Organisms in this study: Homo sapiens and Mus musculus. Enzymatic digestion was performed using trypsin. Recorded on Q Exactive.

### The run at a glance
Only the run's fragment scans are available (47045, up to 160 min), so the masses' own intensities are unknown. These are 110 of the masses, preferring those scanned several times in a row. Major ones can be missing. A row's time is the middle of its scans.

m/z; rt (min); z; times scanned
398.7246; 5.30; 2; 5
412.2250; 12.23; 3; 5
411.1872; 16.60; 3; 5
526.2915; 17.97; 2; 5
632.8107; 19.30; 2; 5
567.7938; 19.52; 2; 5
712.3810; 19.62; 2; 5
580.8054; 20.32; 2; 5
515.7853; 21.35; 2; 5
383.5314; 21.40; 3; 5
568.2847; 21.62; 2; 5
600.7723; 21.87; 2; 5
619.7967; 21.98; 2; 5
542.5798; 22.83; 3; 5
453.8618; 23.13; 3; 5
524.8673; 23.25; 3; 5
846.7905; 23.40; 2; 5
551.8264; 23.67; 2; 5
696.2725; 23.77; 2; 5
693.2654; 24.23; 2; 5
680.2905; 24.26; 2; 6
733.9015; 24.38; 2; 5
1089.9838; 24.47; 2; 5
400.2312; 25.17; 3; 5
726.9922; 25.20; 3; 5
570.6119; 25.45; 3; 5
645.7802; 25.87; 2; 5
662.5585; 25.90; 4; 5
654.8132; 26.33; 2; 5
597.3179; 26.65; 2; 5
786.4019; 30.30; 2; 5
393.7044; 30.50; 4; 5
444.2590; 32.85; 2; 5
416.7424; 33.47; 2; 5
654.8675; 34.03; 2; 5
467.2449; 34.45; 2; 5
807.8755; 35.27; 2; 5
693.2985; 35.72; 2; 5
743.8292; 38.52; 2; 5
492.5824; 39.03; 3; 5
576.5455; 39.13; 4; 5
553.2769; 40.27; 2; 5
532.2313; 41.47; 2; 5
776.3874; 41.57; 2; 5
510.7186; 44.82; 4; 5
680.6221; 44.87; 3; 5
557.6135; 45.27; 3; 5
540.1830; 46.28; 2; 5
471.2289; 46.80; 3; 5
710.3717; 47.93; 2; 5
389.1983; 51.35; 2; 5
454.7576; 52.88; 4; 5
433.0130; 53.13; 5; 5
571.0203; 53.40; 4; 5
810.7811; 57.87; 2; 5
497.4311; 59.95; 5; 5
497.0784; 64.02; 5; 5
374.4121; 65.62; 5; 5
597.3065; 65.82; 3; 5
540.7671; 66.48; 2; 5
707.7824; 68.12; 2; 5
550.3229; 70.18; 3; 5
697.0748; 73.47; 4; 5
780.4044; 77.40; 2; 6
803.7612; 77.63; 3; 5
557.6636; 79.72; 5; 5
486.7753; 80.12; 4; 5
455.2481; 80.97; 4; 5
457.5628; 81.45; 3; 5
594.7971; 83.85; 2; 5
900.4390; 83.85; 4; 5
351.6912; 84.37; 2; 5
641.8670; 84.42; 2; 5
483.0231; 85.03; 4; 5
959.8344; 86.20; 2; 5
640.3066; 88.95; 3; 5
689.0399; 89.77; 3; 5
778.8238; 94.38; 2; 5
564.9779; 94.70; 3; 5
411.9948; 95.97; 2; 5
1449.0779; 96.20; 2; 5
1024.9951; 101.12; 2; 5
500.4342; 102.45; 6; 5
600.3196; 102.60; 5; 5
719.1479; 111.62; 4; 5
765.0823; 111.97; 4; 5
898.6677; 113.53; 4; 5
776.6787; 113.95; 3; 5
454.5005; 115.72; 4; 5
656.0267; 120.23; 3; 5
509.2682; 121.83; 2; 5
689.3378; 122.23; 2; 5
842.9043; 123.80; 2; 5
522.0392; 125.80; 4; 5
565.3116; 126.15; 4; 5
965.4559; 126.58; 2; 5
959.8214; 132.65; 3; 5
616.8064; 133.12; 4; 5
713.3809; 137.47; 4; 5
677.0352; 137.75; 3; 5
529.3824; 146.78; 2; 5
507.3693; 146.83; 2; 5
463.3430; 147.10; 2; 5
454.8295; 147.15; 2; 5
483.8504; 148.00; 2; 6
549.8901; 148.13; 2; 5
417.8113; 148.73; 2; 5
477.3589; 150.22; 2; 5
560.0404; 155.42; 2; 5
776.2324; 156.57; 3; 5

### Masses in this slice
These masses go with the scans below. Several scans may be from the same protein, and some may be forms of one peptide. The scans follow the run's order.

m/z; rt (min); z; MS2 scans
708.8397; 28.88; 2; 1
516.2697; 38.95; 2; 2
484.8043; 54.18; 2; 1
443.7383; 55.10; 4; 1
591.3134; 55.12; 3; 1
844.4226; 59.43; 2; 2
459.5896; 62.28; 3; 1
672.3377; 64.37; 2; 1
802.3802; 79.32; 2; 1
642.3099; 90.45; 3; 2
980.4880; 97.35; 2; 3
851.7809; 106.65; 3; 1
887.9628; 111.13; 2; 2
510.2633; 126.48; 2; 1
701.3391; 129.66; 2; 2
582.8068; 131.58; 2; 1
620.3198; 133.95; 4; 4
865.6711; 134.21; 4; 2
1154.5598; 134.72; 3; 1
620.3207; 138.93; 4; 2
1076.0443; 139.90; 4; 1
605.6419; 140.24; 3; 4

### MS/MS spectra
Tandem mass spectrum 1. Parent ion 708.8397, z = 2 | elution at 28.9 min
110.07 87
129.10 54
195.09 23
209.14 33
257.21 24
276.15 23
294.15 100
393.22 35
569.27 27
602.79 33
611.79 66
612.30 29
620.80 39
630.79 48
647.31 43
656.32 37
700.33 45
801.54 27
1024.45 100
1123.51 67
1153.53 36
Candidates, best first:
  VGHVTERTDASSAS [90%]
Protein: RNA-binding protein 39 (RBM39, Q14498)
Interpreted peaks:
110.07 87 (imm H)
129.10 54 (a2)
195.09 23 (internal GH)
209.14 33 (unknown)
257.21 24 (unknown)
276.15 23 (b3-H2O)
294.15 100 (b3)
393.22 35 (b4)
569.27 27 (unknown)
602.79 33 (unknown)
611.79 66 (b12-H2O^2)
612.30 29 (unknown)
620.80 39 (b12^2)
630.79 48 (y12^2)
647.31 43 (b13-H2O^2)
656.32 37 (b13^2)
700.33 45 (p-NH3^2)
801.54 27 (unknown)
1024.45 100 (y10)
1123.51 67 (unknown)
1153.53 36 (unknown)

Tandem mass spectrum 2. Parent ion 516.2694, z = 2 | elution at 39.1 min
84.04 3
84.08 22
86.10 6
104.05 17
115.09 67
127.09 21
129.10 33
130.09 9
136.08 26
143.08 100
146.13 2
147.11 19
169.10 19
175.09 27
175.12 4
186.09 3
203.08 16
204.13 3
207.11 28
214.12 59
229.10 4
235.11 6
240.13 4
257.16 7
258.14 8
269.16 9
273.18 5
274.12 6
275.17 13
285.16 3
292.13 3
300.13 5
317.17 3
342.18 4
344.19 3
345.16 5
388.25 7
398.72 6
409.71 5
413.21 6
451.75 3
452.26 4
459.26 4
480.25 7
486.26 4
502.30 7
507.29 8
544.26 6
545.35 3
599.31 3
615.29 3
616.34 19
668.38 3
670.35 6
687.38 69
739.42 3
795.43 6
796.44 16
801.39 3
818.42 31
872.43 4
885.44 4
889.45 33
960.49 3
Candidates, best first:
  AAAMANNLQK [99%]
Protein: RNA-binding protein 39 (RBM39, Q14498)
Interpreted peaks:
84.04 3 (imm Q-NH3)
84.08 22 (imm K-NH3)
86.10 6 (imm L/I)
104.05 17 (imm M)
115.09 67 (a2)
127.09 21 (unknown)
129.10 33 (y1-H2O)
130.09 9 (y1-NH3)
136.08 26 (unknown)
143.08 100 (b2)
146.13 2 (unknown)
147.11 19 (y1)
169.10 19 (unknown)
175.09 27 (internal AM-CO)
175.12 4 (unknown)
186.09 3 (internal AN)
203.08 16 (internal AM)
204.13 3 (unknown)
207.11 28 (unknown)
214.12 59 (b3)
229.10 4 (unknown)
235.11 6 (unknown)
240.13 4 (unknown)
257.16 7 (y2-H2O)
258.14 8 (y2-NH3)
269.16 9 (unknown)
273.18 5 (unknown)
274.12 6 (internal AAM)
275.17 13 (y2)
285.16 3 (unknown)
292.13 3 (unknown)
300.13 5 (internal ANN)
317.17 3 (a4)
342.18 4 (internal NNL)
344.19 3 (y6^2)
345.16 5 (b4)
388.25 7 (y3)
398.72 6 (unknown)
409.71 5 (y7^2)
413.21 6 (internal ANNL)
451.75 3 (unknown)
452.26 4 (unknown)
459.26 4 (unknown)
480.25 7 (unknown)
486.26 4 (unknown)
502.30 7 (y4)
507.29 8 (unknown)
544.26 6 (unknown)
545.35 3 (unknown)
599.31 3 (y5-NH3)
615.29 3 (unknown)
616.34 19 (y5)
668.38 3 (unknown)
670.35 6 (y6-NH3)
687.38 69 (y6)
739.42 3 (unknown)
795.43 6 (unknown)
796.44 16 (unknown)
801.39 3 (y7-NH3)
818.42 31 (y7)
872.43 4 (y8-NH3)
885.44 4 (unknown)
889.45 33 (y8)
960.49 3 (y9)

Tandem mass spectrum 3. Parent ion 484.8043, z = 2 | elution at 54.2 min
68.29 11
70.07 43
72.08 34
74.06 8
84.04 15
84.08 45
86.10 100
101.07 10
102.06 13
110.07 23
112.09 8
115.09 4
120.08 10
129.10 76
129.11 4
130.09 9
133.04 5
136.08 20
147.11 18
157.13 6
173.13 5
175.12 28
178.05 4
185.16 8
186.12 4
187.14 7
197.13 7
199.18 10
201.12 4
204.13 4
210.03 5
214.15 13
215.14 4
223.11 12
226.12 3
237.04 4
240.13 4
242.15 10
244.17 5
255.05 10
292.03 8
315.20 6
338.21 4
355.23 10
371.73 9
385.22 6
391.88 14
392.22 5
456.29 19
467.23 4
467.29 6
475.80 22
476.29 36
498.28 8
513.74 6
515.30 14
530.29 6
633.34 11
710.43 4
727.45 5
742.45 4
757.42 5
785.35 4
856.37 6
Candidates, best first: none found

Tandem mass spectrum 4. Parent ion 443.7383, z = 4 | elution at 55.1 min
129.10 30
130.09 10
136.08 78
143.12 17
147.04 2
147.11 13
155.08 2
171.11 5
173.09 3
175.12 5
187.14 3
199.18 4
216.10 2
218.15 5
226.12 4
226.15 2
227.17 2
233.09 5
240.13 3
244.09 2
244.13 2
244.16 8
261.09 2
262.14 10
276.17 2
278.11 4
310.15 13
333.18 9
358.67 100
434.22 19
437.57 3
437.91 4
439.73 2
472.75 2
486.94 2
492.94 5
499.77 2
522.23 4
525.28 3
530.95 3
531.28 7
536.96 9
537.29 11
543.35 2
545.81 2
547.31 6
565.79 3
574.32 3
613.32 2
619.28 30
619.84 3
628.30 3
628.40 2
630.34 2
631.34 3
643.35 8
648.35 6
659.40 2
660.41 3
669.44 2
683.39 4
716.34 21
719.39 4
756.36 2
Candidates, best first:
  YNEKFKDKATLTADK [99%]
Protein: IgM heavy chain variable region (K7TRR2, Mus musculus)
Interpreted peaks:
129.10 30 (y1-H2O)
130.09 10 (y1-NH3)
136.08 78 (imm Y)
143.12 17 (unknown)
147.04 2 (unknown)
147.11 13 (y1)
155.08 2 (unknown)
171.11 5 (unknown)
173.09 3 (unknown)
175.12 5 (unknown)
187.14 3 (unknown)
199.18 4 (unknown)
216.10 2 (unknown)
218.15 5 (unknown)
226.12 4 (unknown)
226.15 2 (unknown)
227.17 2 (unknown)
233.09 5 (unknown)
240.13 3 (unknown)
244.09 2 (unknown)
244.13 2 (y2-H2O)
244.16 8 (unknown)
261.09 2 (b2-NH3)
262.14 10 (y2)
276.17 2 (unknown)
278.11 4 (b2)
310.15 13 (unknown)
333.18 9 (y3)
358.67 100 (unknown)
434.22 19 (y4)
437.57 3 (unknown)
437.91 4 (unknown)
439.73 2 (unknown)
472.75 2 (y9-H2O^2)
486.94 2 (unknown)
492.94 5 (unknown)
499.77 2 (unknown)
522.23 4 (unknown)
525.28 3 (unknown)
530.95 3 (unknown)
531.28 7 (unknown)
536.96 9 (y14^3)
537.29 11 (y10-NH3^2)
543.35 2 (unknown)
545.81 2 (y10^2)
547.31 6 (y5)
565.79 3 (unknown)
574.32 3 (unknown)
613.32 2 (b10^2)
619.28 30 (unknown)
619.84 3 (unknown)
628.30 3 (unknown)
628.40 2 (unknown)
630.34 2 (y6-H2O)
631.34 3 (unknown)
643.35 8 (unknown)
648.35 6 (y6)
659.40 2 (unknown)
660.41 3 (unknown)
669.44 2 (unknown)
683.39 4 (y12^2)
716.34 21 (unknown)
719.39 4 (y7)
756.36 2 (unknown)

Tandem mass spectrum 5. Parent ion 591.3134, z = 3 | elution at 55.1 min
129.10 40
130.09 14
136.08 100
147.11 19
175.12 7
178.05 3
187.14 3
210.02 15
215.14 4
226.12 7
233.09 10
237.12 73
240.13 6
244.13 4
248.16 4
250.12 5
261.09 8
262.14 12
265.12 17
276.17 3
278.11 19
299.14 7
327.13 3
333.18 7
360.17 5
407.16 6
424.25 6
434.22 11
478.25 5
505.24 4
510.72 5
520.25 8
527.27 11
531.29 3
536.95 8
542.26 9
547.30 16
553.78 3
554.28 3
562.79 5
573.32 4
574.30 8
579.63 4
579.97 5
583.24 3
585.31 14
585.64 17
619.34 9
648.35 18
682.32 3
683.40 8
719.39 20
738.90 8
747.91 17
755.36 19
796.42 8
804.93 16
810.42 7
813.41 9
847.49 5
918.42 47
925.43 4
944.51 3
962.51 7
The same neutral mass as scan 4, in a different charge state and at about the same time. The peaks in common include that scan's y1, y2, y3, y4, y5, y6, y7 and y14^3.
Candidates, best first:
  YNEKFKDKATLTADK [99%]
Protein: IgM heavy chain variable region (K7TRR2, Mus musculus)
Interpreted peaks:
129.10 40 (y1-H2O)
130.09 14 (y1-NH3)
136.08 100 (imm Y)
147.11 19 (y1)
175.12 7 (unknown)
178.05 3 (unknown)
187.14 3 (internal TL-CO)
210.02 15 (unknown)
215.14 4 (internal TL)
226.12 7 (unknown)
233.09 10 (unknown)
237.12 73 (unknown)
240.13 6 (unknown)
244.13 4 (y2-H2O)
248.16 4 (unknown)
250.12 5 (a2)
261.09 8 (b2-NH3)
262.14 12 (y2)
265.12 17 (unknown)
276.17 3 (internal KF)
278.11 19 (b2)
299.14 7 (unknown)
327.13 3 (unknown)
333.18 7 (y3)
360.17 5 (unknown)
407.16 6 (b3)
424.25 6 (y8^2)
434.22 11 (y4)
478.25 5 (unknown)
505.24 4 (unknown)
510.72 5 (unknown)
520.25 8 (unknown)
527.27 11 (b8^2)
531.29 3 (unknown)
536.95 8 (y14^3)
542.26 9 (unknown)
547.30 16 (y5)
553.78 3 (b9-H2O^2)
554.28 3 (b9-H2O^2 isotope)
562.79 5 (b9^2)
573.32 4 (unknown)
574.30 8 (unknown)
579.63 4 (unknown)
579.97 5 (unknown)
583.24 3 (unknown)
585.31 14 (p-H2O^3)
585.64 17 (p-NH3^3)
619.34 9 (y11^2)
648.35 18 (y6)
682.32 3 (b5)
683.40 8 (unknown)
719.39 20 (y7)
738.90 8 (y13-H2O^2)
747.91 17 (y13^2)
755.36 19 (unknown)
796.42 8 (y14-NH3^2)
804.93 16 (y14^2)
810.42 7 (b6)
813.41 9 (b14^2)
847.49 5 (y8)
918.42 47 (unknown)
925.43 4 (unknown)
944.51 3 (y9-H2O)
962.51 7 (y9)

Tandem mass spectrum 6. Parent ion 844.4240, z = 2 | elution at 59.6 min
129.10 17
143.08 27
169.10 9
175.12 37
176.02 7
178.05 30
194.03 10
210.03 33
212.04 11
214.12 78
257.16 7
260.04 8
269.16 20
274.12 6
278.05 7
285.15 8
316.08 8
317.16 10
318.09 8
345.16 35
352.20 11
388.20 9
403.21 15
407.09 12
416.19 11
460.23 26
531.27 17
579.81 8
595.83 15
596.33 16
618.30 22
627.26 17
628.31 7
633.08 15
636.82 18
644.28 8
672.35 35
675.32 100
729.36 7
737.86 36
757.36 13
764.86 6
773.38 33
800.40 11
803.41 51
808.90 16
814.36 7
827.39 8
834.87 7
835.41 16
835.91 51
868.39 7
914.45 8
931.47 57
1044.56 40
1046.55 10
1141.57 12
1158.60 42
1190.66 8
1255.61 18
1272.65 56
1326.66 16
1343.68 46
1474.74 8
Compared with scan 2, this peptide measures about 656.31 Da heavier. Shared peaks include scan 2's b2, b3 and b4. Shifted by that mass: scan 2's y1 to 803.41 (y8 here), y2 to 931.47 (y9 here), y3 to 1044.56 (y10 here), y4 to 1158.60 (y11 here), y5 to 1272.65 (y12 here).
Candidates, best first:
  AAAMANNLQKGSAGPMR [99%]
Protein: RNA-binding protein 39 (RBM39, Q14498)
Interpreted peaks:
129.10 17 (unknown)
143.08 27 (b2)
169.10 9 (unknown)
175.12 37 (y1)
176.02 7 (unknown)
178.05 30 (unknown)
194.03 10 (unknown)
210.03 33 (unknown)
212.04 11 (unknown)
214.12 78 (b3)
257.16 7 (internal QK)
260.04 8 (unknown)
269.16 20 (unknown)
274.12 6 (internal AAM)
278.05 7 (unknown)
285.15 8 (unknown)
316.08 8 (unknown)
317.16 10 (a4)
318.09 8 (unknown)
345.16 35 (b4)
352.20 11 (unknown)
388.20 9 (a5)
403.21 15 (y3)
407.09 12 (unknown)
416.19 11 (b5)
460.23 26 (y4)
531.27 17 (y5)
579.81 8 (y11^2)
595.83 15 (unknown)
596.33 16 (unknown)
618.30 22 (y6)
627.26 17 (b7-NH3)
628.31 7 (y12-NH3^2)
633.08 15 (unknown)
636.82 18 (y12^2)
644.28 8 (b7)
672.35 35 (y13^2)
675.32 100 (y7)
729.36 7 (unknown)
737.86 36 (y14^2)
757.36 13 (b8)
764.86 6 (y15-NH3^2)
773.38 33 (y15^2)
800.40 11 (unknown)
803.41 51 (y8)
808.90 16 (y16^2)
814.36 7 (unknown)
827.39 8 (unknown)
834.87 7 (unknown)
835.41 16 (p-H2O^2)
835.91 51 (p-NH3^2)
868.39 7 (b9-NH3)
914.45 8 (y9-NH3)
931.47 57 (y9)
1044.56 40 (y10)
1046.55 10 (unknown)
1141.57 12 (y11-NH3)
1158.60 42 (y11)
1190.66 8 (unknown)
1255.61 18 (y12-NH3)
1272.65 56 (y12)
1326.66 16 (y13-NH3)
1343.68 46 (y13)
1474.74 8 (y14)

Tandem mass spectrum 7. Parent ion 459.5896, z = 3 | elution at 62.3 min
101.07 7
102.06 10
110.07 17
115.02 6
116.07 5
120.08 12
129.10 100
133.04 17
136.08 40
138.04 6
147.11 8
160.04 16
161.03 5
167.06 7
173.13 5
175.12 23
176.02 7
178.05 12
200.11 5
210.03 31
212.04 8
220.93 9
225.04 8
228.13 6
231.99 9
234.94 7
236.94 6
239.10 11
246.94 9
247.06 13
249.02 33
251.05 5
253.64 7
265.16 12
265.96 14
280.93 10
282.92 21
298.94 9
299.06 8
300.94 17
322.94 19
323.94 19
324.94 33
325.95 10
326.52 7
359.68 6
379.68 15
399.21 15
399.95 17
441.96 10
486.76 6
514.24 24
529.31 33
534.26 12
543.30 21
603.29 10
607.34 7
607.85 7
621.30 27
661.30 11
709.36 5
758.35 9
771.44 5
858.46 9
Candidates, best first:
  YKLNSELPKER [99%]
Protein: Laminin subunit alpha-3 (LAMA3, Q16787)
Interpreted peaks:
101.07 7 (unknown)
102.06 10 (imm E)
110.07 17 (unknown)
115.02 6 (unknown)
116.07 5 (unknown)
120.08 12 (unknown)
129.10 100 (unknown)
133.04 17 (unknown)
136.08 40 (imm Y)
138.04 6 (unknown)
147.11 8 (unknown)
160.04 16 (unknown)
161.03 5 (unknown)
167.06 7 (unknown)
173.13 5 (unknown)
175.12 23 (y1)
176.02 7 (unknown)
178.05 12 (unknown)
200.11 5 (unknown)
210.03 31 (unknown)
212.04 8 (unknown)
220.93 9 (unknown)
225.04 8 (unknown)
228.13 6 (unknown)
231.99 9 (unknown)
234.94 7 (unknown)
236.94 6 (unknown)
239.10 11 (unknown)
246.94 9 (unknown)
247.06 13 (unknown)
249.02 33 (unknown)
251.05 5 (unknown)
253.64 7 (unknown)
265.16 12 (y4^2)
265.96 14 (unknown)
280.93 10 (unknown)
282.92 21 (unknown)
298.94 9 (unknown)
299.06 8 (unknown)
300.94 17 (unknown)
322.94 19 (unknown)
323.94 19 (unknown)
324.94 33 (unknown)
325.95 10 (unknown)
326.52 7 (unknown)
359.68 6 (b6-NH3^2)
379.68 15 (unknown)
399.21 15 (unknown)
399.95 17 (unknown)
441.96 10 (unknown)
486.76 6 (y8^2)
514.24 24 (unknown)
529.31 33 (y4)
534.26 12 (unknown)
543.30 21 (y9^2)
603.29 10 (unknown)
607.34 7 (y10^2)
607.85 7 (unknown)
621.30 27 (unknown)
661.30 11 (unknown)
709.36 5 (unknown)
758.35 9 (unknown)
771.44 5 (y6)
858.46 9 (y7)

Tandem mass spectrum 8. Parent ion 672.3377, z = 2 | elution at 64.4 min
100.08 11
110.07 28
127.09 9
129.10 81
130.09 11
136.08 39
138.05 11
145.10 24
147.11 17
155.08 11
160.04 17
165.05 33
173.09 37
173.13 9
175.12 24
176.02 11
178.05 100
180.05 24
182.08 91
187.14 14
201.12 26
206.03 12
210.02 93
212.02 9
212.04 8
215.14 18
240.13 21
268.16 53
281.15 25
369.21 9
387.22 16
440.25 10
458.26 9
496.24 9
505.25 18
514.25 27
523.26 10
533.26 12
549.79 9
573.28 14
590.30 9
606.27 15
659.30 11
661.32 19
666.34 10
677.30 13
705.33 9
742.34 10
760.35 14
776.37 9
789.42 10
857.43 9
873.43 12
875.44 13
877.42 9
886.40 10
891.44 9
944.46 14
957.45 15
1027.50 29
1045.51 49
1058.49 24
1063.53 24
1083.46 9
Candidates, best first:
  ATLTADKSSSTVY [99%]
Protein: IgM heavy chain variable region (K7TRR2, Mus musculus)
Interpreted peaks:
100.08 11 (unknown)
110.07 28 (unknown)
127.09 9 (unknown)
129.10 81 (unknown)
130.09 11 (unknown)
136.08 39 (imm Y)
138.05 11 (unknown)
145.10 24 (a2)
147.11 17 (unknown)
155.08 11 (b2-H2O)
160.04 17 (unknown)
165.05 33 (unknown)
173.09 37 (b2)
173.13 9 (unknown)
175.12 24 (unknown)
176.02 11 (unknown)
178.05 100 (unknown)
180.05 24 (unknown)
182.08 91 (y1)
187.14 14 (unknown)
201.12 26 (unknown)
206.03 12 (unknown)
210.02 93 (unknown)
212.02 9 (unknown)
212.04 8 (unknown)
215.14 18 (unknown)
240.13 21 (unknown)
268.16 53 (b3-H2O)
281.15 25 (y2)
369.21 9 (b4-H2O)
387.22 16 (b4)
440.25 10 (b5-H2O)
458.26 9 (b5)
496.24 9 (unknown)
505.25 18 (unknown)
514.25 27 (unknown)
523.26 10 (b11-H2O^2)
533.26 12 (unknown)
549.79 9 (unknown)
573.28 14 (b6)
590.30 9 (unknown)
606.27 15 (unknown)
659.30 11 (unknown)
661.32 19 (unknown)
666.34 10 (unknown)
677.30 13 (unknown)
705.33 9 (unknown)
742.34 10 (unknown)
760.35 14 (unknown)
776.37 9 (unknown)
789.42 10 (unknown)
857.43 9 (b9-H2O)
873.43 12 (unknown)
875.44 13 (b9)
877.42 9 (unknown)
886.40 10 (y8)
891.44 9 (unknown)
944.46 14 (b10-H2O)
957.45 15 (y9)
1027.50 29 (unknown)
1045.51 49 (b11-H2O)
1058.49 24 (y10)
1063.53 24 (b11)
1083.46 9 (unknown)

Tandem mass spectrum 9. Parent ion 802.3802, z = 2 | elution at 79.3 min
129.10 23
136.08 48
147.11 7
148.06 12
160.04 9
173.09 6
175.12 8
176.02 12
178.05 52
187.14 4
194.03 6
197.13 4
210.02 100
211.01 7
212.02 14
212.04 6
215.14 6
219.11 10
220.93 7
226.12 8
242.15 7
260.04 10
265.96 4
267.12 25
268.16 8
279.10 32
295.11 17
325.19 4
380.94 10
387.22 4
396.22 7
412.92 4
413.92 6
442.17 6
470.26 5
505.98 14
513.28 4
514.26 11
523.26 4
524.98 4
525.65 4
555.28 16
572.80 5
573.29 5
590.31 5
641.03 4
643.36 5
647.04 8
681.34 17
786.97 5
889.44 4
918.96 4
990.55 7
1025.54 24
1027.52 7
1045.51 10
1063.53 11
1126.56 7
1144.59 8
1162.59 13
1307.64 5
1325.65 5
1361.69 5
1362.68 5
Against scan 8, the neutral mass is about 260.08 Da heavier. Shared peaks include scan 8's b2, b4, b6 and b11. Moved by the same mass: scan 8's y1 to 442.17 (y3 here).
Candidates, best first:
  ATLTADKSSSTVYME [99%]
Protein: IgM heavy chain variable region (K7TRR2, Mus musculus)
Interpreted peaks:
129.10 23 (unknown)
136.08 48 (imm Y)
147.11 7 (unknown)
148.06 12 (y1)
160.04 9 (unknown)
173.09 6 (b2)
175.12 8 (unknown)
176.02 12 (unknown)
178.05 52 (unknown)
187.14 4 (unknown)
194.03 6 (unknown)
197.13 4 (unknown)
210.02 100 (unknown)
211.01 7 (unknown)
212.02 14 (unknown)
212.04 6 (unknown)
215.14 6 (unknown)
219.11 10 (unknown)
220.93 7 (unknown)
226.12 8 (unknown)
242.15 7 (unknown)
260.04 10 (unknown)
265.96 4 (unknown)
267.12 25 (unknown)
268.16 8 (b3-H2O)
279.10 32 (y2)
295.11 17 (unknown)
325.19 4 (unknown)
380.94 10 (unknown)
387.22 4 (b4)
396.22 7 (unknown)
412.92 4 (unknown)
413.92 6 (unknown)
442.17 6 (y3)
470.26 5 (unknown)
505.98 14 (unknown)
513.28 4 (unknown)
514.26 11 (unknown)
523.26 4 (b11-H2O^2)
524.98 4 (unknown)
525.65 4 (unknown)
555.28 16 (b6-H2O)
572.80 5 (b12-H2O^2)
573.29 5 (b6)
590.31 5 (unknown)
641.03 4 (unknown)
643.36 5 (unknown)
647.04 8 (unknown)
681.34 17 (unknown)
786.97 5 (unknown)
889.44 4 (unknown)
918.96 4 (unknown)
990.55 7 (unknown)
1025.54 24 (unknown)
1027.52 7 (unknown)
1045.51 10 (b11-H2O)
1063.53 11 (b11)
1126.56 7 (unknown)
1144.59 8 (b12-H2O)
1162.59 13 (b12)
1307.64 5 (b13-H2O)
1325.65 5 (b13)
1361.69 5 (unknown)
1362.68 5 (unknown)

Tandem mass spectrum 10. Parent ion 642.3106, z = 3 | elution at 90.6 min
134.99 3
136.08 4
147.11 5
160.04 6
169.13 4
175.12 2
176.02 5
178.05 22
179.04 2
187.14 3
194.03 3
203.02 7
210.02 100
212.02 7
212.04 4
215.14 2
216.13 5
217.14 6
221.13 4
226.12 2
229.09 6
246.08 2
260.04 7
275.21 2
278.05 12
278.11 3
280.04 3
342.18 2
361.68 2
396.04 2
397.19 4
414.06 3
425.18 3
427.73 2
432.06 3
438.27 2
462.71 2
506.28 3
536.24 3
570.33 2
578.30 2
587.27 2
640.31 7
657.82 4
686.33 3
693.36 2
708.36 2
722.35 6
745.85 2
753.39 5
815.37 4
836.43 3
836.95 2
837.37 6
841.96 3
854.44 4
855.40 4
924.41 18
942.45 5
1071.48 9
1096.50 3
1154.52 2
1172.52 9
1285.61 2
Candidates, best first:
  SKGYGFITFSDSEC[+57.0215]AKK [99%]
Protein: RNA-binding protein 39 (RBM39, Q14498)
Interpreted peaks:
134.99 3 (unknown)
136.08 4 (imm Y)
147.11 5 (y1)
160.04 6 (unknown)
169.13 4 (unknown)
175.12 2 (unknown)
176.02 5 (unknown)
178.05 22 (unknown)
179.04 2 (unknown)
187.14 3 (unknown)
194.03 3 (unknown)
203.02 7 (unknown)
210.02 100 (unknown)
212.02 7 (unknown)
212.04 4 (unknown)
215.14 2 (unknown)
216.13 5 (b2)
217.14 6 (unknown)
221.13 4 (unknown)
226.12 2 (unknown)
229.09 6 (unknown)
246.08 2 (unknown)
260.04 7 (unknown)
275.21 2 (y2)
278.05 12 (unknown)
278.11 3 (internal GYG)
280.04 3 (unknown)
342.18 2 (unknown)
361.68 2 (y6^2)
396.04 2 (unknown)
397.19 4 (unknown)
414.06 3 (unknown)
425.18 3 (internal GYGF)
427.73 2 (b8^2)
432.06 3 (unknown)
438.27 2 (unknown)
462.71 2 (y8^2)
506.28 3 (y4)
536.24 3 (y9^2)
570.33 2 (unknown)
578.30 2 (unknown)
587.27 2 (unknown)
640.31 7 (b6)
657.82 4 (unknown)
686.33 3 (unknown)
693.36 2 (unknown)
708.36 2 (unknown)
722.35 6 (y6)
745.85 2 (unknown)
753.39 5 (b7)
815.37 4 (unknown)
836.43 3 (b8-H2O)
836.95 2 (unknown)
837.37 6 (y7)
841.96 3 (unknown)
854.44 4 (b8)
855.40 4 (y15^2)
924.41 18 (y8)
942.45 5 (unknown)
1071.48 9 (y9)
1096.50 3 (unknown)
1154.52 2 (y10-H2O)
1172.52 9 (y10)
1285.61 2 (y11)

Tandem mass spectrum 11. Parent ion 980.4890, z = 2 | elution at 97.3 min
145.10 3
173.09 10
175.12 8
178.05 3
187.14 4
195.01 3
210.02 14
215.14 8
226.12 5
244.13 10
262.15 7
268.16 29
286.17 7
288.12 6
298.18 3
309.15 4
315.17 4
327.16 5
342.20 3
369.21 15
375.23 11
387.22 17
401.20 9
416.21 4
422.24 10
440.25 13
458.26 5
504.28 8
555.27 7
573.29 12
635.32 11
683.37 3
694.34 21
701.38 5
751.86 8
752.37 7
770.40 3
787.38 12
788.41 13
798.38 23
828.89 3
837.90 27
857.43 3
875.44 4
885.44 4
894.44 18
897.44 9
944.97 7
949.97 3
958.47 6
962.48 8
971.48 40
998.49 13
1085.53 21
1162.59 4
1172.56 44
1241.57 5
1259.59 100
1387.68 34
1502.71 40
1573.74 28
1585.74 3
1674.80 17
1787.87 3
Relative to scan 9, the neutral mass is about 356.22 Da heavier. The peaks in common include that scan's b2, b4, b6 and b12. Moved by the same mass: scan 9's y1 to 504.28 (y4 here), y2 to 635.32 (y5 here), y3 to 798.38 (y6 here).
Candidates, best first:
  ATLTADKSSSTVYMELSR [99%]
Protein: IgM heavy chain variable region (K7TRR2, Mus musculus)
Interpreted peaks:
145.10 3 (a2)
173.09 10 (b2)
175.12 8 (y1)
178.05 3 (unknown)
187.14 4 (internal TL-CO)
195.01 3 (unknown)
210.02 14 (unknown)
215.14 8 (internal TL)
226.12 5 (unknown)
244.13 10 (internal DK)
262.15 7 (y2)
268.16 29 (b3-H2O)
286.17 7 (b3)
288.12 6 (internal TAD)
298.18 3 (unknown)
309.15 4 (unknown)
315.17 4 (internal ADK)
327.16 5 (unknown)
342.20 3 (unknown)
369.21 15 (b4-H2O)
375.23 11 (y3)
387.22 17 (b4)
401.20 9 (internal LTAD)
416.21 4 (internal TADK)
422.24 10 (unknown)
440.25 13 (b5-H2O)
458.26 5 (b5)
504.28 8 (y4)
555.27 7 (b6-H2O)
573.29 12 (b6)
635.32 11 (y5)
683.37 3 (b7-H2O)
694.34 21 (y12^2)
701.38 5 (b7)
751.86 8 (y13^2)
752.37 7 (unknown)
770.40 3 (b8-H2O)
787.38 12 (y14^2)
788.41 13 (b8)
798.38 23 (y6)
828.89 3 (y15-H2O^2)
837.90 27 (y15^2)
857.43 3 (b9-H2O)
875.44 4 (b9)
885.44 4 (y16-H2O^2)
894.44 18 (y16^2)
897.44 9 (y7)
944.97 7 (y17^2)
949.97 3 (unknown)
958.47 6 (unknown)
962.48 8 (b10)
971.48 40 (p-H2O^2)
998.49 13 (y8)
1085.53 21 (y9)
1162.59 4 (b12)
1172.56 44 (y10)
1241.57 5 (y11-H2O)
1259.59 100 (y11)
1387.68 34 (y12)
1502.71 40 (y13)
1573.74 28 (y14)
1585.74 3 (b15)
1674.80 17 (y15)
1787.87 3 (y16)

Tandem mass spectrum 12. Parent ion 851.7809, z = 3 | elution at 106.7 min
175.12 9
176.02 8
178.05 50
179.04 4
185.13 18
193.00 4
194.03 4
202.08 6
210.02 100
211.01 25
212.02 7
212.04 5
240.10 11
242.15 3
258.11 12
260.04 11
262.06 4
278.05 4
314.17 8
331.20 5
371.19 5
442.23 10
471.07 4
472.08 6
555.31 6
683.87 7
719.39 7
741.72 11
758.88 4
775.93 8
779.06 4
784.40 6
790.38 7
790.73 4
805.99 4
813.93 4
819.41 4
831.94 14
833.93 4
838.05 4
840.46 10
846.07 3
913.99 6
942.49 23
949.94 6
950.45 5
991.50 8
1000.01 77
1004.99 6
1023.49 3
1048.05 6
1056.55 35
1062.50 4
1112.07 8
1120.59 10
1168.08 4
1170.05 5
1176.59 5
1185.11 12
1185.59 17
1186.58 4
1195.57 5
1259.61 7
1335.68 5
Candidates, best first:
  ALEQLN[+0.9840]GFELAGRPMKVGHVTER [99%]
Protein: RNA-binding protein 39 (RBM39, Q14498)
Interpreted peaks:
175.12 9 (y1)
176.02 8 (unknown)
178.05 50 (unknown)
179.04 4 (unknown)
185.13 18 (b2)
193.00 4 (unknown)
194.03 4 (unknown)
202.08 6 (unknown)
210.02 100 (unknown)
211.01 25 (unknown)
212.02 7 (unknown)
212.04 5 (unknown)
240.10 11 (internal EQ-H2O)
242.15 3 (internal QL)
258.11 12 (internal EQ)
260.04 11 (unknown)
262.06 4 (unknown)
278.05 4 (unknown)
314.17 8 (b3)
331.20 5 (unknown)
371.19 5 (internal LEQ)
442.23 10 (b4)
471.07 4 (unknown)
472.08 6 (unknown)
555.31 6 (b5)
683.87 7 (y12^2)
719.39 7 (y13^2)
741.72 11 (unknown)
758.88 4 (unknown)
775.93 8 (y14^2)
779.06 4 (unknown)
784.40 6 (unknown)
790.38 7 (unknown)
790.73 4 (unknown)
805.99 4 (unknown)
813.93 4 (unknown)
819.41 4 (unknown)
831.94 14 (y15-NH3^2)
833.93 4 (unknown)
838.05 4 (unknown)
840.46 10 (y15^2)
846.07 3 (unknown)
913.99 6 (y16^2)
942.49 23 (y17^2)
949.94 6 (unknown)
950.45 5 (unknown)
991.50 8 (y18-NH3^2)
1000.01 77 (y18^2)
1004.99 6 (unknown)
1023.49 3 (unknown)
1048.05 6 (y19-NH3^2)
1056.55 35 (y9)
1062.50 4 (unknown)
1112.07 8 (y20-NH3^2)
1120.59 10 (y20^2)
1168.08 4 (unknown)
1170.05 5 (unknown)
1176.59 5 (y21-NH3^2)
1185.11 12 (y21^2)
1185.59 17 (unknown)
1186.58 4 (unknown)
1195.57 5 (unknown)
1259.61 7 (unknown)
1335.68 5 (unknown)

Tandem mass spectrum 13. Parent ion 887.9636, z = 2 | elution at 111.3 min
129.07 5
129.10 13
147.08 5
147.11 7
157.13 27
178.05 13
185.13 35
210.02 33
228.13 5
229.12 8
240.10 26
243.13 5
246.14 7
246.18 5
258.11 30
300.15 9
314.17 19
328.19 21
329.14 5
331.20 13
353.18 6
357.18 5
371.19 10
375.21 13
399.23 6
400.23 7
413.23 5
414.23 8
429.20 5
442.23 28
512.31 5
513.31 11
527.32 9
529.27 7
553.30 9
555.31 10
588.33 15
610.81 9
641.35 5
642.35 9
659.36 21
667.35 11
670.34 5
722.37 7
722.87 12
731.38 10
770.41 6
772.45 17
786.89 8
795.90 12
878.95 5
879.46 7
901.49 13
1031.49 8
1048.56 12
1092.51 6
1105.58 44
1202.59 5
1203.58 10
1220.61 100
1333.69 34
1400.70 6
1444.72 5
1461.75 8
Against scan 12, the neutral mass is about 778.41 Da lighter. Shared peaks include that scan's b2, b3, b4 and b5. Shifted by that mass, divided by the ion's charge: that scan's y17^2 to 553.30 (y10^2 here), y18^2 to 610.81 (y11^2 here), y20^2 to 731.38 (y13^2 here), y21^2 to 795.90 (y14^2 here).
Candidates, best first:
  ALEQLN[+0.9840]GFELAGRPMK [99%]
Protein: RNA-binding protein 39 (RBM39, Q14498)
Interpreted peaks:
129.07 5 (internal AG)
129.10 13 (y1-H2O)
147.08 5 (unknown)
147.11 7 (y1)
157.13 27 (a2)
178.05 13 (unknown)
185.13 35 (b2)
210.02 33 (unknown)
228.13 5 (unknown)
229.12 8 (internal LN[+0.9840])
240.10 26 (internal EQ-H2O)
243.13 5 (internal LE)
246.14 7 (unknown)
246.18 5 (unknown)
258.11 30 (internal EQ)
300.15 9 (unknown)
314.17 19 (b3)
328.19 21 (unknown)
329.14 5 (unknown)
331.20 13 (unknown)
353.18 6 (internal LEQ-H2O)
357.18 5 (internal QLN[+0.9840])
371.19 10 (internal LEQ)
375.21 13 (y3)
399.23 6 (unknown)
400.23 7 (unknown)
413.23 5 (unknown)
414.23 8 (a4)
429.20 5 (unknown)
442.23 28 (b4)
512.31 5 (unknown)
513.31 11 (unknown)
527.32 9 (a5)
529.27 7 (unknown)
553.30 9 (y10^2)
555.31 10 (b5)
588.33 15 (y5)
610.81 9 (y11^2)
641.35 5 (unknown)
642.35 9 (unknown)
659.36 21 (y6)
667.35 11 (y12^2)
670.34 5 (b6)
722.37 7 (y13-H2O^2)
722.87 12 (y13-NH3^2)
731.38 10 (y13^2)
770.41 6 (unknown)
772.45 17 (y7)
786.89 8 (y14-H2O^2)
795.90 12 (y14^2)
878.95 5 (p-H2O^2)
879.46 7 (p-H2O^2 isotope)
901.49 13 (y8)
1031.49 8 (unknown)
1048.56 12 (y9)
1092.51 6 (unknown)
1105.58 44 (y10)
1202.59 5 (y11-H2O)
1203.58 10 (y11-NH3)
1220.61 100 (y11)
1333.69 34 (y12)
1400.70 6 (b13)
1444.72 5 (y13-NH3)
1461.75 8 (y13)

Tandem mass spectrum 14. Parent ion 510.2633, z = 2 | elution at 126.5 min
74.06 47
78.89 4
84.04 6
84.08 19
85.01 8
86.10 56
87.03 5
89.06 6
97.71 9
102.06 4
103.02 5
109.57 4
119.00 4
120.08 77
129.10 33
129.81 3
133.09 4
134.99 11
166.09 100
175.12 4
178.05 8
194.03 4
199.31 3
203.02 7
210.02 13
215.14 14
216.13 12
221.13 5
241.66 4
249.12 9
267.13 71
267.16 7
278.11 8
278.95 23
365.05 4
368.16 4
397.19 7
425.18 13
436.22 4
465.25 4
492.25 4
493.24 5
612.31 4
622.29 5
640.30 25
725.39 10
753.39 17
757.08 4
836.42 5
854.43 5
Relative to scan 10, this peptide measures about 905.40 Da lighter. Recurring here: scan 10's b2, b6, b7 and b8. Moved by the same mass: scan 10's y9 to 166.09 (y1 here).
Candidates, best first:
  SKGYGFITF [99%]
Protein: RNA-binding protein 39 (RBM39, Q14498) (or a close relative)
Interpreted peaks:
74.06 47 (imm T)
78.89 4 (unknown)
84.04 6 (unknown)
84.08 19 (imm K-NH3)
85.01 8 (unknown)
86.10 56 (imm L/I)
87.03 5 (unknown)
89.06 6 (unknown)
97.71 9 (unknown)
102.06 4 (unknown)
103.02 5 (unknown)
109.57 4 (unknown)
119.00 4 (unknown)
120.08 77 (imm F)
129.10 33 (unknown)
129.81 3 (unknown)
133.09 4 (unknown)
134.99 11 (unknown)
166.09 100 (y1)
175.12 4 (unknown)
178.05 8 (unknown)
194.03 4 (unknown)
199.31 3 (unknown)
203.02 7 (unknown)
210.02 13 (unknown)
215.14 14 (internal IT)
216.13 12 (b2)
221.13 5 (unknown)
241.66 4 (unknown)
249.12 9 (y2-H2O)
267.13 71 (y2)
267.16 7 (unknown)
278.11 8 (internal GYG)
278.95 23 (unknown)
365.05 4 (unknown)
368.16 4 (internal YGF)
397.19 7 (unknown)
425.18 13 (internal GYGF)
436.22 4 (unknown)
465.25 4 (a5)
492.25 4 (unknown)
493.24 5 (b5)
612.31 4 (a6)
622.29 5 (unknown)
640.30 25 (b6)
725.39 10 (a7)
753.39 17 (b7)
757.08 4 (unknown)
836.42 5 (b8-H2O)
854.43 5 (b8)

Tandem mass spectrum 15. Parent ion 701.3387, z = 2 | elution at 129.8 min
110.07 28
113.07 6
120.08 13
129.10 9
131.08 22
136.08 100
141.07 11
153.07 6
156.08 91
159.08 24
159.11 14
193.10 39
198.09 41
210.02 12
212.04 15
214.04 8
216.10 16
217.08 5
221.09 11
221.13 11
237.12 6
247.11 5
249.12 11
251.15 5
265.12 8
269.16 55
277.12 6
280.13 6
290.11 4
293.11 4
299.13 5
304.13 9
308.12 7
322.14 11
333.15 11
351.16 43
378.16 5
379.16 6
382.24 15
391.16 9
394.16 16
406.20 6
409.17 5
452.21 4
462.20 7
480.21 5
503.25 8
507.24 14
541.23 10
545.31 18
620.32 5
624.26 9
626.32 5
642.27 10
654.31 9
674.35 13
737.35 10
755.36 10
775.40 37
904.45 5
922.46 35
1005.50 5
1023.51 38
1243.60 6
Candidates, best first:
  ASGYTFTEYIIH [99%]
Protein: IgM heavy chain variable region (K7TRR2, Mus musculus)
Interpreted peaks:
110.07 28 (imm H)
113.07 6 (unknown)
120.08 13 (imm F)
129.10 9 (unknown)
131.08 22 (a2)
136.08 100 (imm Y)
141.07 11 (b2-H2O)
153.07 6 (unknown)
156.08 91 (y1)
159.08 24 (b2)
159.11 14 (unknown)
193.10 39 (internal GY-CO)
198.09 41 (b3-H2O)
210.02 12 (unknown)
212.04 15 (unknown)
214.04 8 (unknown)
216.10 16 (b3)
217.08 5 (unknown)
221.09 11 (internal GY)
221.13 11 (internal TF-CO)
237.12 6 (internal YT-CO)
247.11 5 (internal YT-H2O)
249.12 11 (internal TF)
251.15 5 (y2-H2O)
265.12 8 (internal YT)
269.16 55 (y2)
277.12 6 (unknown)
280.13 6 (unknown)
290.11 4 (internal SGY-H2O)
293.11 4 (internal EY)
299.13 5 (unknown)
304.13 9 (internal GYT-H2O)
308.12 7 (internal SGY)
322.14 11 (internal GYT)
333.15 11 (unknown)
351.16 43 (a4)
378.16 5 (internal FTE)
379.16 6 (b4)
382.24 15 (y3)
391.16 9 (unknown)
394.16 16 (internal TEY)
406.20 6 (internal EYI)
409.17 5 (internal SGYT)
452.21 4 (a5)
462.20 7 (b5-H2O)
480.21 5 (b5)
503.25 8 (y8-H2O^2)
507.24 14 (internal TEYI)
541.23 10 (internal FTEY)
545.31 18 (y4)
620.32 5 (unknown)
624.26 9 (unknown)
626.32 5 (unknown)
642.27 10 (unknown)
654.31 9 (unknown)
674.35 13 (y5)
737.35 10 (unknown)
755.36 10 (unknown)
775.40 37 (y6)
904.45 5 (y7-H2O)
922.46 35 (y7)
1005.50 5 (y8-H2O)
1023.51 38 (y8)
1243.60 6 (y10)

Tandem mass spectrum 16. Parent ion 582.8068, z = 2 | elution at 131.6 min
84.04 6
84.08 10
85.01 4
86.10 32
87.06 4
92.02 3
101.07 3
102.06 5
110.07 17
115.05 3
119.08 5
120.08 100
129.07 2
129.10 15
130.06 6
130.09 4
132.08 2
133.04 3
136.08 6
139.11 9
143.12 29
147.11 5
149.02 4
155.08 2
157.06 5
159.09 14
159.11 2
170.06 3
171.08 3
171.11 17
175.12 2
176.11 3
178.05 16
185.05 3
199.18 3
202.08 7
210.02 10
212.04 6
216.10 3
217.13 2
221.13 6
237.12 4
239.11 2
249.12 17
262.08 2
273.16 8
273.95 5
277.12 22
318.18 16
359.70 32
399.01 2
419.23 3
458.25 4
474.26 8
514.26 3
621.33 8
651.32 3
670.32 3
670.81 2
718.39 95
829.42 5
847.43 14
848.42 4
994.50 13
Candidates, best first:
  GIFEPFGRIE [99%]
Protein: RNA-binding protein 39 (RBM39, Q14498)
Interpreted peaks:
84.04 6 (imm E-H2O)
84.08 10 (unknown)
85.01 4 (unknown)
86.10 32 (imm L/I)
87.06 4 (unknown)
92.02 3 (unknown)
101.07 3 (unknown)
102.06 5 (imm E)
110.07 17 (unknown)
115.05 3 (unknown)
119.08 5 (unknown)
120.08 100 (imm F)
129.07 2 (unknown)
129.10 15 (unknown)
130.06 6 (unknown)
130.09 4 (unknown)
132.08 2 (unknown)
133.04 3 (unknown)
136.08 6 (unknown)
139.11 9 (unknown)
143.12 29 (a2)
147.11 5 (unknown)
149.02 4 (unknown)
155.08 2 (unknown)
157.06 5 (unknown)
159.09 14 (unknown)
159.11 2 (unknown)
170.06 3 (unknown)
171.08 3 (unknown)
171.11 17 (b2)
175.12 2 (unknown)
176.11 3 (unknown)
178.05 16 (unknown)
185.05 3 (unknown)
199.18 3 (unknown)
202.08 7 (unknown)
210.02 10 (unknown)
212.04 6 (unknown)
216.10 3 (unknown)
217.13 2 (unknown)
221.13 6 (unknown)
237.12 4 (unknown)
239.11 2 (unknown)
249.12 17 (internal FE-CO)
262.08 2 (unknown)
273.16 8 (unknown)
273.95 5 (unknown)
277.12 22 (internal FE)
318.18 16 (b3)
359.70 32 (y6^2)
399.01 2 (unknown)
419.23 3 (unknown)
458.25 4 (internal PFGR)
474.26 8 (y4)
514.26 3 (unknown)
621.33 8 (y5)
651.32 3 (unknown)
670.32 3 (unknown)
670.81 2 (unknown)
718.39 95 (y6)
829.42 5 (y7-H2O)
847.43 14 (y7)
848.42 4 (unknown)
994.50 13 (y8)

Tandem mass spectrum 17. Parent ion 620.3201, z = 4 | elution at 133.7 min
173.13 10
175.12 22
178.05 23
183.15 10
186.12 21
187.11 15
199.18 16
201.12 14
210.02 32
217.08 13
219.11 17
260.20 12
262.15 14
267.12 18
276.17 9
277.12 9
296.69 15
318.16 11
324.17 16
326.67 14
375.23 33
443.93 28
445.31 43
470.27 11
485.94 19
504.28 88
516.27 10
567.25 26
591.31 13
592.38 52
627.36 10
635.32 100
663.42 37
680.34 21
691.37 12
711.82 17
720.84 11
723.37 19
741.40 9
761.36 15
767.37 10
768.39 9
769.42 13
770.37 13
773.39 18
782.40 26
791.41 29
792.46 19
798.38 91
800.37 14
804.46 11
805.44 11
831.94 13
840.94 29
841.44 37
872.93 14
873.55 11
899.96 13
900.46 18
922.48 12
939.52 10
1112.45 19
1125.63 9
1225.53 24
Against scan 11, this peptide measures about 518.29 Da heavier. Recurring here: that scan's y1, y2, y3, y4, y5 and y6. Shifted by that mass: scan 11's b3 to 804.46 (b7 here).
Candidates, best first:
  FKDKATLTADKSSSTVYMELSR [90%]
Protein: IgM heavy chain variable region (K7TRR2, Mus musculus)
Interpreted peaks:
173.13 10 (unknown)
175.12 22 (y1)
178.05 23 (unknown)
183.15 10 (unknown)
186.12 21 (unknown)
187.11 15 (unknown)
199.18 16 (unknown)
201.12 14 (unknown)
210.02 32 (unknown)
217.08 13 (unknown)
219.11 17 (unknown)
260.20 12 (unknown)
262.15 14 (y2)
267.12 18 (unknown)
276.17 9 (b2)
277.12 9 (unknown)
296.69 15 (unknown)
318.16 11 (y5^2)
324.17 16 (unknown)
326.67 14 (unknown)
375.23 33 (y3)
443.93 28 (unknown)
445.31 43 (unknown)
470.27 11 (unknown)
485.94 19 (unknown)
504.28 88 (y4)
516.27 10 (unknown)
567.25 26 (unknown)
591.31 13 (unknown)
592.38 52 (unknown)
627.36 10 (unknown)
635.32 100 (y5)
663.42 37 (unknown)
680.34 21 (unknown)
691.37 12 (unknown)
711.82 17 (unknown)
720.84 11 (unknown)
723.37 19 (unknown)
741.40 9 (unknown)
761.36 15 (unknown)
767.37 10 (unknown)
768.39 9 (unknown)
769.42 13 (unknown)
770.37 13 (unknown)
773.39 18 (unknown)
782.40 26 (b15-H2O^2)
791.41 29 (b15^2)
792.46 19 (unknown)
798.38 91 (y6)
800.37 14 (unknown)
804.46 11 (b7)
805.44 11 (unknown)
831.94 13 (b16-H2O^2)
840.94 29 (b16^2)
841.44 37 (b16^2 isotope)
872.93 14 (unknown)
873.55 11 (unknown)
899.96 13 (unknown)
900.46 18 (unknown)
922.48 12 (b17^2)
939.52 10 (unknown)
1112.45 19 (unknown)
1125.63 9 (unknown)
1225.53 24 (unknown)

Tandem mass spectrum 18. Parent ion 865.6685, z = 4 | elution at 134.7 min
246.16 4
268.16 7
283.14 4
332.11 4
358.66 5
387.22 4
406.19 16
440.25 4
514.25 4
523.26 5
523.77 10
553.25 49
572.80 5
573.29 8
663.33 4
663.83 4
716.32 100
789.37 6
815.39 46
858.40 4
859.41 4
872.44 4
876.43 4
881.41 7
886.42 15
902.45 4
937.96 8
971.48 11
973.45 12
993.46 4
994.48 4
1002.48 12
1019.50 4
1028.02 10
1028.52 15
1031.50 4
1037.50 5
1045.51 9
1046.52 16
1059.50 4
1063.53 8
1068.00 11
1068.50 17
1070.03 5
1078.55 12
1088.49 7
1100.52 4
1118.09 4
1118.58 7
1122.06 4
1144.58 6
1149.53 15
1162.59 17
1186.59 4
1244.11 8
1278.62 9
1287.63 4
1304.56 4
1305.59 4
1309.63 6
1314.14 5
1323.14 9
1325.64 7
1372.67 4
Against scan 11, the neutral mass is about 1499.68 Da heavier. The peaks in common include scan 11's b4, b6 and b12.
Candidates, best first:
  ATLTADKSSSTVYMELSRLTSEDSAVYFC[+57.0215]AR [99%]
Protein: IgM heavy chain variable region (K7TRR2, Mus musculus)
Interpreted peaks:
246.16 4 (y2)
268.16 7 (b3-H2O)
283.14 4 (unknown)
332.11 4 (internal SED)
358.66 5 (y5^2)
387.22 4 (b4)
406.19 16 (y3)
440.25 4 (b5-H2O)
514.25 4 (unknown)
523.26 5 (b11-H2O^2)
523.77 10 (unknown)
553.25 49 (y4)
572.80 5 (b12-H2O^2)
573.29 8 (b6)
663.33 4 (b13^2)
663.83 4 (b13^2 isotope)
716.32 100 (y5)
789.37 6 (unknown)
815.39 46 (y6)
858.40 4 (unknown)
859.41 4 (unknown)
872.44 4 (unknown)
876.43 4 (unknown)
881.41 7 (y15^2)
886.42 15 (y7)
902.45 4 (unknown)
937.96 8 (y16^2)
971.48 11 (b18^2)
973.45 12 (y8)
993.46 4 (unknown)
994.48 4 (unknown)
1002.48 12 (y17^2)
1019.50 4 (b19-NH3^2)
1028.02 10 (b19^2)
1028.52 15 (b19^2 isotope)
1031.50 4 (unknown)
1037.50 5 (unknown)
1045.51 9 (b11-H2O)
1046.52 16 (unknown)
1059.50 4 (unknown)
1063.53 8 (b11)
1068.00 11 (y18^2)
1068.50 17 (y18^2 isotope)
1070.03 5 (b20-NH3^2)
1078.55 12 (b20^2)
1088.49 7 (y9)
1100.52 4 (unknown)
1118.09 4 (unknown)
1118.58 7 (unknown)
1122.06 4 (b21^2)
1144.58 6 (b12-H2O)
1149.53 15 (y19^2)
1162.59 17 (b12)
1186.59 4 (b22^2)
1244.11 8 (b23^2)
1278.62 9 (b24-H2O^2)
1287.63 4 (b24^2)
1304.56 4 (y11)
1305.59 4 (unknown)
1309.63 6 (unknown)
1314.14 5 (b25-H2O^2)
1323.14 9 (b25^2)
1325.64 7 (unknown)
1372.67 4 (b26^2)

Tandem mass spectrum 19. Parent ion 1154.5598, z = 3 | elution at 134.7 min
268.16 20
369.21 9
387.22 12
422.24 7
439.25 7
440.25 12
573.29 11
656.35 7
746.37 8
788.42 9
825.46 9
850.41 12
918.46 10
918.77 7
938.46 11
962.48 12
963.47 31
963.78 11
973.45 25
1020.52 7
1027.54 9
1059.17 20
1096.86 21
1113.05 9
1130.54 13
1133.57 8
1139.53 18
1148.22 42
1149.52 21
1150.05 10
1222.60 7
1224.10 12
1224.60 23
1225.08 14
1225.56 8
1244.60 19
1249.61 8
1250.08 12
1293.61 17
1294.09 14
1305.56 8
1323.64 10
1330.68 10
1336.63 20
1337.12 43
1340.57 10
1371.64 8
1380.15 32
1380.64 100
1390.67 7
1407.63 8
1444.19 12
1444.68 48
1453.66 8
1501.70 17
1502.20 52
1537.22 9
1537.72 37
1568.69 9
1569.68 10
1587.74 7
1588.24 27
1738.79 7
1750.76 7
Candidates, best first:
  ATLTADKSSSTVYMELSRLTSEDSAVYFC[+57.0215]AR with an M+2 precursor [90%]
Protein: IgM heavy chain variable region (K7TRR2, Mus musculus)
Interpreted peaks:
268.16 20 (b3-H2O)
369.21 9 (b4-H2O)
387.22 12 (b4)
422.24 7 (unknown)
439.25 7 (unknown)
440.25 12 (b5-H2O)
573.29 11 (b6)
656.35 7 (unknown)
746.37 8 (unknown)
788.42 9 (b8)
825.46 9 (unknown)
850.41 12 (unknown)
918.46 10 (unknown)
918.77 7 (unknown)
938.46 11 (unknown)
962.48 12 (b10)
963.47 31 (b10 isotope)
963.78 11 (unknown)
973.45 25 (y8)
1020.52 7 (unknown)
1027.54 9 (unknown)
1059.17 20 (unknown)
1096.86 21 (unknown)
1113.05 9 (b21-H2O^2)
1130.54 13 (unknown)
1133.57 8 (unknown)
1139.53 18 (unknown)
1148.22 42 (p-NH3^3)
1149.52 21 (y19^2)
1150.05 10 (unknown)
1222.60 7 (unknown)
1224.10 12 (unknown)
1224.60 23 (unknown)
1225.08 14 (unknown)
1225.56 8 (unknown)
1244.60 19 (unknown)
1249.61 8 (unknown)
1250.08 12 (unknown)
1293.61 17 (unknown)
1294.09 14 (unknown)
1305.56 8 (unknown)
1323.64 10 (unknown)
1330.68 10 (unknown)
1336.63 20 (y23^2)
1337.12 43 (unknown)
1340.57 10 (unknown)
1371.64 8 (y24-NH3^2)
1380.15 32 (y24^2)
1380.64 100 (y24^2 isotope)
1390.67 7 (unknown)
1407.63 8 (unknown)
1444.19 12 (y25^2)
1444.68 48 (y25^2 isotope)
1453.66 8 (unknown)
1501.70 17 (y26^2)
1502.20 52 (y26^2 isotope)
1537.22 9 (y27^2)
1537.72 37 (y27^2 isotope)
1568.69 9 (b15-NH3)
1569.68 10 (b15-NH3 isotope)
1587.74 7 (y28^2)
1588.24 27 (y28^2 isotope)
1738.79 7 (unknown)
1750.76 7 (unknown)

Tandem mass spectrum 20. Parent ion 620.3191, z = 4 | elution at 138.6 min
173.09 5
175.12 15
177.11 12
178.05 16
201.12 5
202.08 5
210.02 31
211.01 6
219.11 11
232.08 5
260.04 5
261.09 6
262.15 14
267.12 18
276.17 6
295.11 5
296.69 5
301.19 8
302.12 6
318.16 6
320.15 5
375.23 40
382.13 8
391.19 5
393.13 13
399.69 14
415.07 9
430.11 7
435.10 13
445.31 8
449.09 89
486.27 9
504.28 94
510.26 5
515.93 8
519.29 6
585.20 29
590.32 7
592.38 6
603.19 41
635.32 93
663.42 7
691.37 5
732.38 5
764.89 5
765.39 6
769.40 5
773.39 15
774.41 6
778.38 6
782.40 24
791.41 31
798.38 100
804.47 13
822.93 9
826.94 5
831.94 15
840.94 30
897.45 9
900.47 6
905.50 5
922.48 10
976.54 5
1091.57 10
The same precursor as scan 17, but 5 min later. The peaks in common include scan 17's b16^2, y1, y2, y3, y4, y5, y5^2 and y6.
Candidates, best first:
  FKDKATLTADKSSSTVYMELSR [99%]
Protein: IgM heavy chain variable region (K7TRR2, Mus musculus)
Interpreted peaks:
173.09 5 (internal AT)
175.12 15 (y1)
177.11 12 (unknown)
178.05 16 (unknown)
201.12 5 (internal TV)
202.08 5 (unknown)
210.02 31 (unknown)
211.01 6 (unknown)
219.11 11 (unknown)
232.08 5 (unknown)
260.04 5 (unknown)
261.09 6 (internal ME)
262.15 14 (y2)
267.12 18 (internal YM-CO)
276.17 6 (b2)
295.11 5 (internal YM)
296.69 5 (unknown)
301.19 8 (internal KAT)
302.12 6 (unknown)
318.16 6 (y5^2)
320.15 5 (unknown)
375.23 40 (y3)
382.13 8 (unknown)
391.19 5 (unknown)
393.13 13 (unknown)
399.69 14 (y6^2)
415.07 9 (unknown)
430.11 7 (unknown)
435.10 13 (unknown)
445.31 8 (unknown)
449.09 89 (unknown)
486.27 9 (y4-H2O)
504.28 94 (y4)
510.26 5 (unknown)
515.93 8 (unknown)
519.29 6 (b4)
585.20 29 (unknown)
590.32 7 (unknown)
592.38 6 (unknown)
603.19 41 (unknown)
635.32 93 (y5)
663.42 7 (unknown)
691.37 5 (b6)
732.38 5 (unknown)
764.89 5 (unknown)
765.39 6 (unknown)
769.40 5 (unknown)
773.39 15 (unknown)
774.41 6 (unknown)
778.38 6 (unknown)
782.40 24 (b15-H2O^2)
791.41 31 (b15^2)
798.38 100 (y6)
804.47 13 (b7)
822.93 9 (unknown)
826.94 5 (unknown)
831.94 15 (b16-H2O^2)
840.94 30 (b16^2)
897.45 9 (y7)
900.47 6 (unknown)
905.50 5 (b8)
922.48 10 (unknown)
976.54 5 (b9)
1091.57 10 (b10)

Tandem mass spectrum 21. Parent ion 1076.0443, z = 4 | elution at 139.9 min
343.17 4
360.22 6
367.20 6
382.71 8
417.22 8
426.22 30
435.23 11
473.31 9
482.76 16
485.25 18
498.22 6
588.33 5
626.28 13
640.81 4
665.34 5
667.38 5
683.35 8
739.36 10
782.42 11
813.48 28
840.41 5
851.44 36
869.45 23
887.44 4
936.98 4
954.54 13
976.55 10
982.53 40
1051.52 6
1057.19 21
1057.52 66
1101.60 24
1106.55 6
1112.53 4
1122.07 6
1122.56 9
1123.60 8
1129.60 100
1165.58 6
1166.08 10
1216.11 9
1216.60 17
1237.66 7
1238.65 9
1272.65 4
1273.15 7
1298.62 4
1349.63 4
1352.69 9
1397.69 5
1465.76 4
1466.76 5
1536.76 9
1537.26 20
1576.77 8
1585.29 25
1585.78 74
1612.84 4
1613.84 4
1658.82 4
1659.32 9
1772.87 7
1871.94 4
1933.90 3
Candidates, best first: no confident match

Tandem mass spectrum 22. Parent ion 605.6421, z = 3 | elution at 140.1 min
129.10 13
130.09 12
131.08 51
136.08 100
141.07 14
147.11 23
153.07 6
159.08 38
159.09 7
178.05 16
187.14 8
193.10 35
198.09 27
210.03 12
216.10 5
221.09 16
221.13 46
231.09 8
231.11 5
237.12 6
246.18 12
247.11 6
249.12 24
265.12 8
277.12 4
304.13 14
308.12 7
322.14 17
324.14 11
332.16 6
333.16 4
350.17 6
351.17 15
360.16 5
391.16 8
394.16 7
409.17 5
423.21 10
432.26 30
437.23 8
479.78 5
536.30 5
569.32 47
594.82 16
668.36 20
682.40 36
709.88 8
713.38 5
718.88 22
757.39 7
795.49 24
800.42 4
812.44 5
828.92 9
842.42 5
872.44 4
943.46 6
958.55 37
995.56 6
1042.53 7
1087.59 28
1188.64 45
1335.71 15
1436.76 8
Compared with scan 15, this peptide measures about 413.24 Da heavier. The peaks in common include scan 15's b2 and b3. Shifted by that mass: that scan's y1 to 569.32 (y4 here), y2 to 682.40 (y5 here), y3 to 795.49 (y6 here), y4 to 958.55 (y7 here), y5 to 1087.59 (y8 here).
Candidates, best first:
  ASGYTFTEYIIHWVK [99%]
Protein: IgM heavy chain variable region (K7TRR2, Mus musculus)
Interpreted peaks:
129.10 13 (y1-H2O)
130.09 12 (y1-NH3)
131.08 51 (a2)
136.08 100 (imm Y)
141.07 14 (b2-H2O)
147.11 23 (y1)
153.07 6 (unknown)
159.08 38 (b2)
159.09 7 (imm W)
178.05 16 (unknown)
187.14 8 (unknown)
193.10 35 (internal GY-CO)
198.09 27 (b3-H2O)
210.03 12 (unknown)
216.10 5 (b3)
221.09 16 (internal GY)
221.13 46 (internal TF-CO)
231.09 8 (unknown)
231.11 5 (internal TF-H2O)
237.12 6 (internal YT-CO)
246.18 12 (y2)
247.11 6 (internal YT-H2O)
249.12 24 (internal TF)
265.12 8 (internal YT)
277.12 4 (unknown)
304.13 14 (internal GYT-H2O)
308.12 7 (internal SGY)
322.14 17 (internal GYT)
324.14 11 (internal HW)
332.16 6 (internal TFT-H2O)
333.16 4 (unknown)
350.17 6 (internal TFT)
351.17 15 (unknown)
360.16 5 (unknown)
391.16 8 (unknown)
394.16 7 (internal TEY)
409.17 5 (internal SGYT)
423.21 10 (unknown)
432.26 30 (y3)
437.23 8 (internal IHW)
479.78 5 (y7^2)
536.30 5 (internal IHWV)
569.32 47 (y4)
594.82 16 (y9^2)
668.36 20 (y10^2)
682.40 36 (y5)
709.88 8 (y11-H2O^2)
713.38 5 (unknown)
718.88 22 (y11^2)
757.39 7 (unknown)
795.49 24 (y6)
800.42 4 (y12^2)
812.44 5 (unknown)
828.92 9 (y13^2)
842.42 5 (unknown)
872.44 4 (y14^2)
943.46 6 (unknown)
958.55 37 (y7)
995.56 6 (unknown)
1042.53 7 (unknown)
1087.59 28 (y8)
1188.64 45 (y9)
1335.71 15 (y10)
1436.76 8 (y11)

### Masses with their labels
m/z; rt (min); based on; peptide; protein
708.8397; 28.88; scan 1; VGHVTERTDASSAS; RBM39
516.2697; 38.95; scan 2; AAAMANNLQK; RBM39
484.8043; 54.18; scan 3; no label; -
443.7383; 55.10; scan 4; YNEKFKDKATLTADK; IgM heavy chain variable region (K7TRR2)
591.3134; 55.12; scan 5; YNEKFKDKATLTADK; IgM heavy chain variable region (K7TRR2)
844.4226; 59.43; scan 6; AAAMANNLQKGSAGPMR; RBM39
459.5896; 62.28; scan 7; YKLNSELPKER; LAMA3
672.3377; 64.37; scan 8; ATLTADKSSSTVY; IgM heavy chain variable region (K7TRR2)
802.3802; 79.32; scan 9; ATLTADKSSSTVYME; IgM heavy chain variable region (K7TRR2)
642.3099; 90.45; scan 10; SKGYGFITFSDSEC[+57.0215]AKK; RBM39
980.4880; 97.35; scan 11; ATLTADKSSSTVYMELSR; IgM heavy chain variable region (K7TRR2)
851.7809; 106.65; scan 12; ALEQLN[+0.9840]GFELAGRPMKVGHVTER; RBM39
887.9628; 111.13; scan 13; ALEQLN[+0.9840]GFELAGRPMK; RBM39
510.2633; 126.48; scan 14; SKGYGFITF; RBM39 (or a close relative)
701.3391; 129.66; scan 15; ASGYTFTEYIIH; IgM heavy chain variable region (K7TRR2)
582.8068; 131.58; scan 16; GIFEPFGRIE; RBM39
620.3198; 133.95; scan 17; FKDKATLTADKSSSTVYMELSR; IgM heavy chain variable region (K7TRR2)
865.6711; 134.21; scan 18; ATLTADKSSSTVYMELSRLTSEDSAVYFC[+57.0215]AR; IgM heavy chain variable region (K7TRR2)
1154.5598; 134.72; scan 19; ATLTADKSSSTVYMELSRLTSEDSAVYFC[+57.0215]AR with an M+2 precursor; IgM heavy chain variable region (K7TRR2)
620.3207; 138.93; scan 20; FKDKATLTADKSSSTVYMELSR; IgM heavy chain variable region (K7TRR2)
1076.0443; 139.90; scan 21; no label; -
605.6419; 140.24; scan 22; ASGYTFTEYIIHWVK; IgM heavy chain variable region (K7TRR2)

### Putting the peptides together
- Scans 1, 2, 6, 10, 12, 13, 14 and 16: 8 peptides of RNA-binding protein 39 (RBM39, Q14498). These scans cover residues 235-251, 268-277 and 290-336 of its 530 residues. 1 of the peptides could also come from a close relative.
- Scans 4, 5, 8, 9, 11, 15, 17, 18, 19, 20 and 22: 8 peptides of IgM heavy chain variable region (K7TRR2, Mus musculus). These scans cover residues 10-24 and 46-84 of its 105 residues.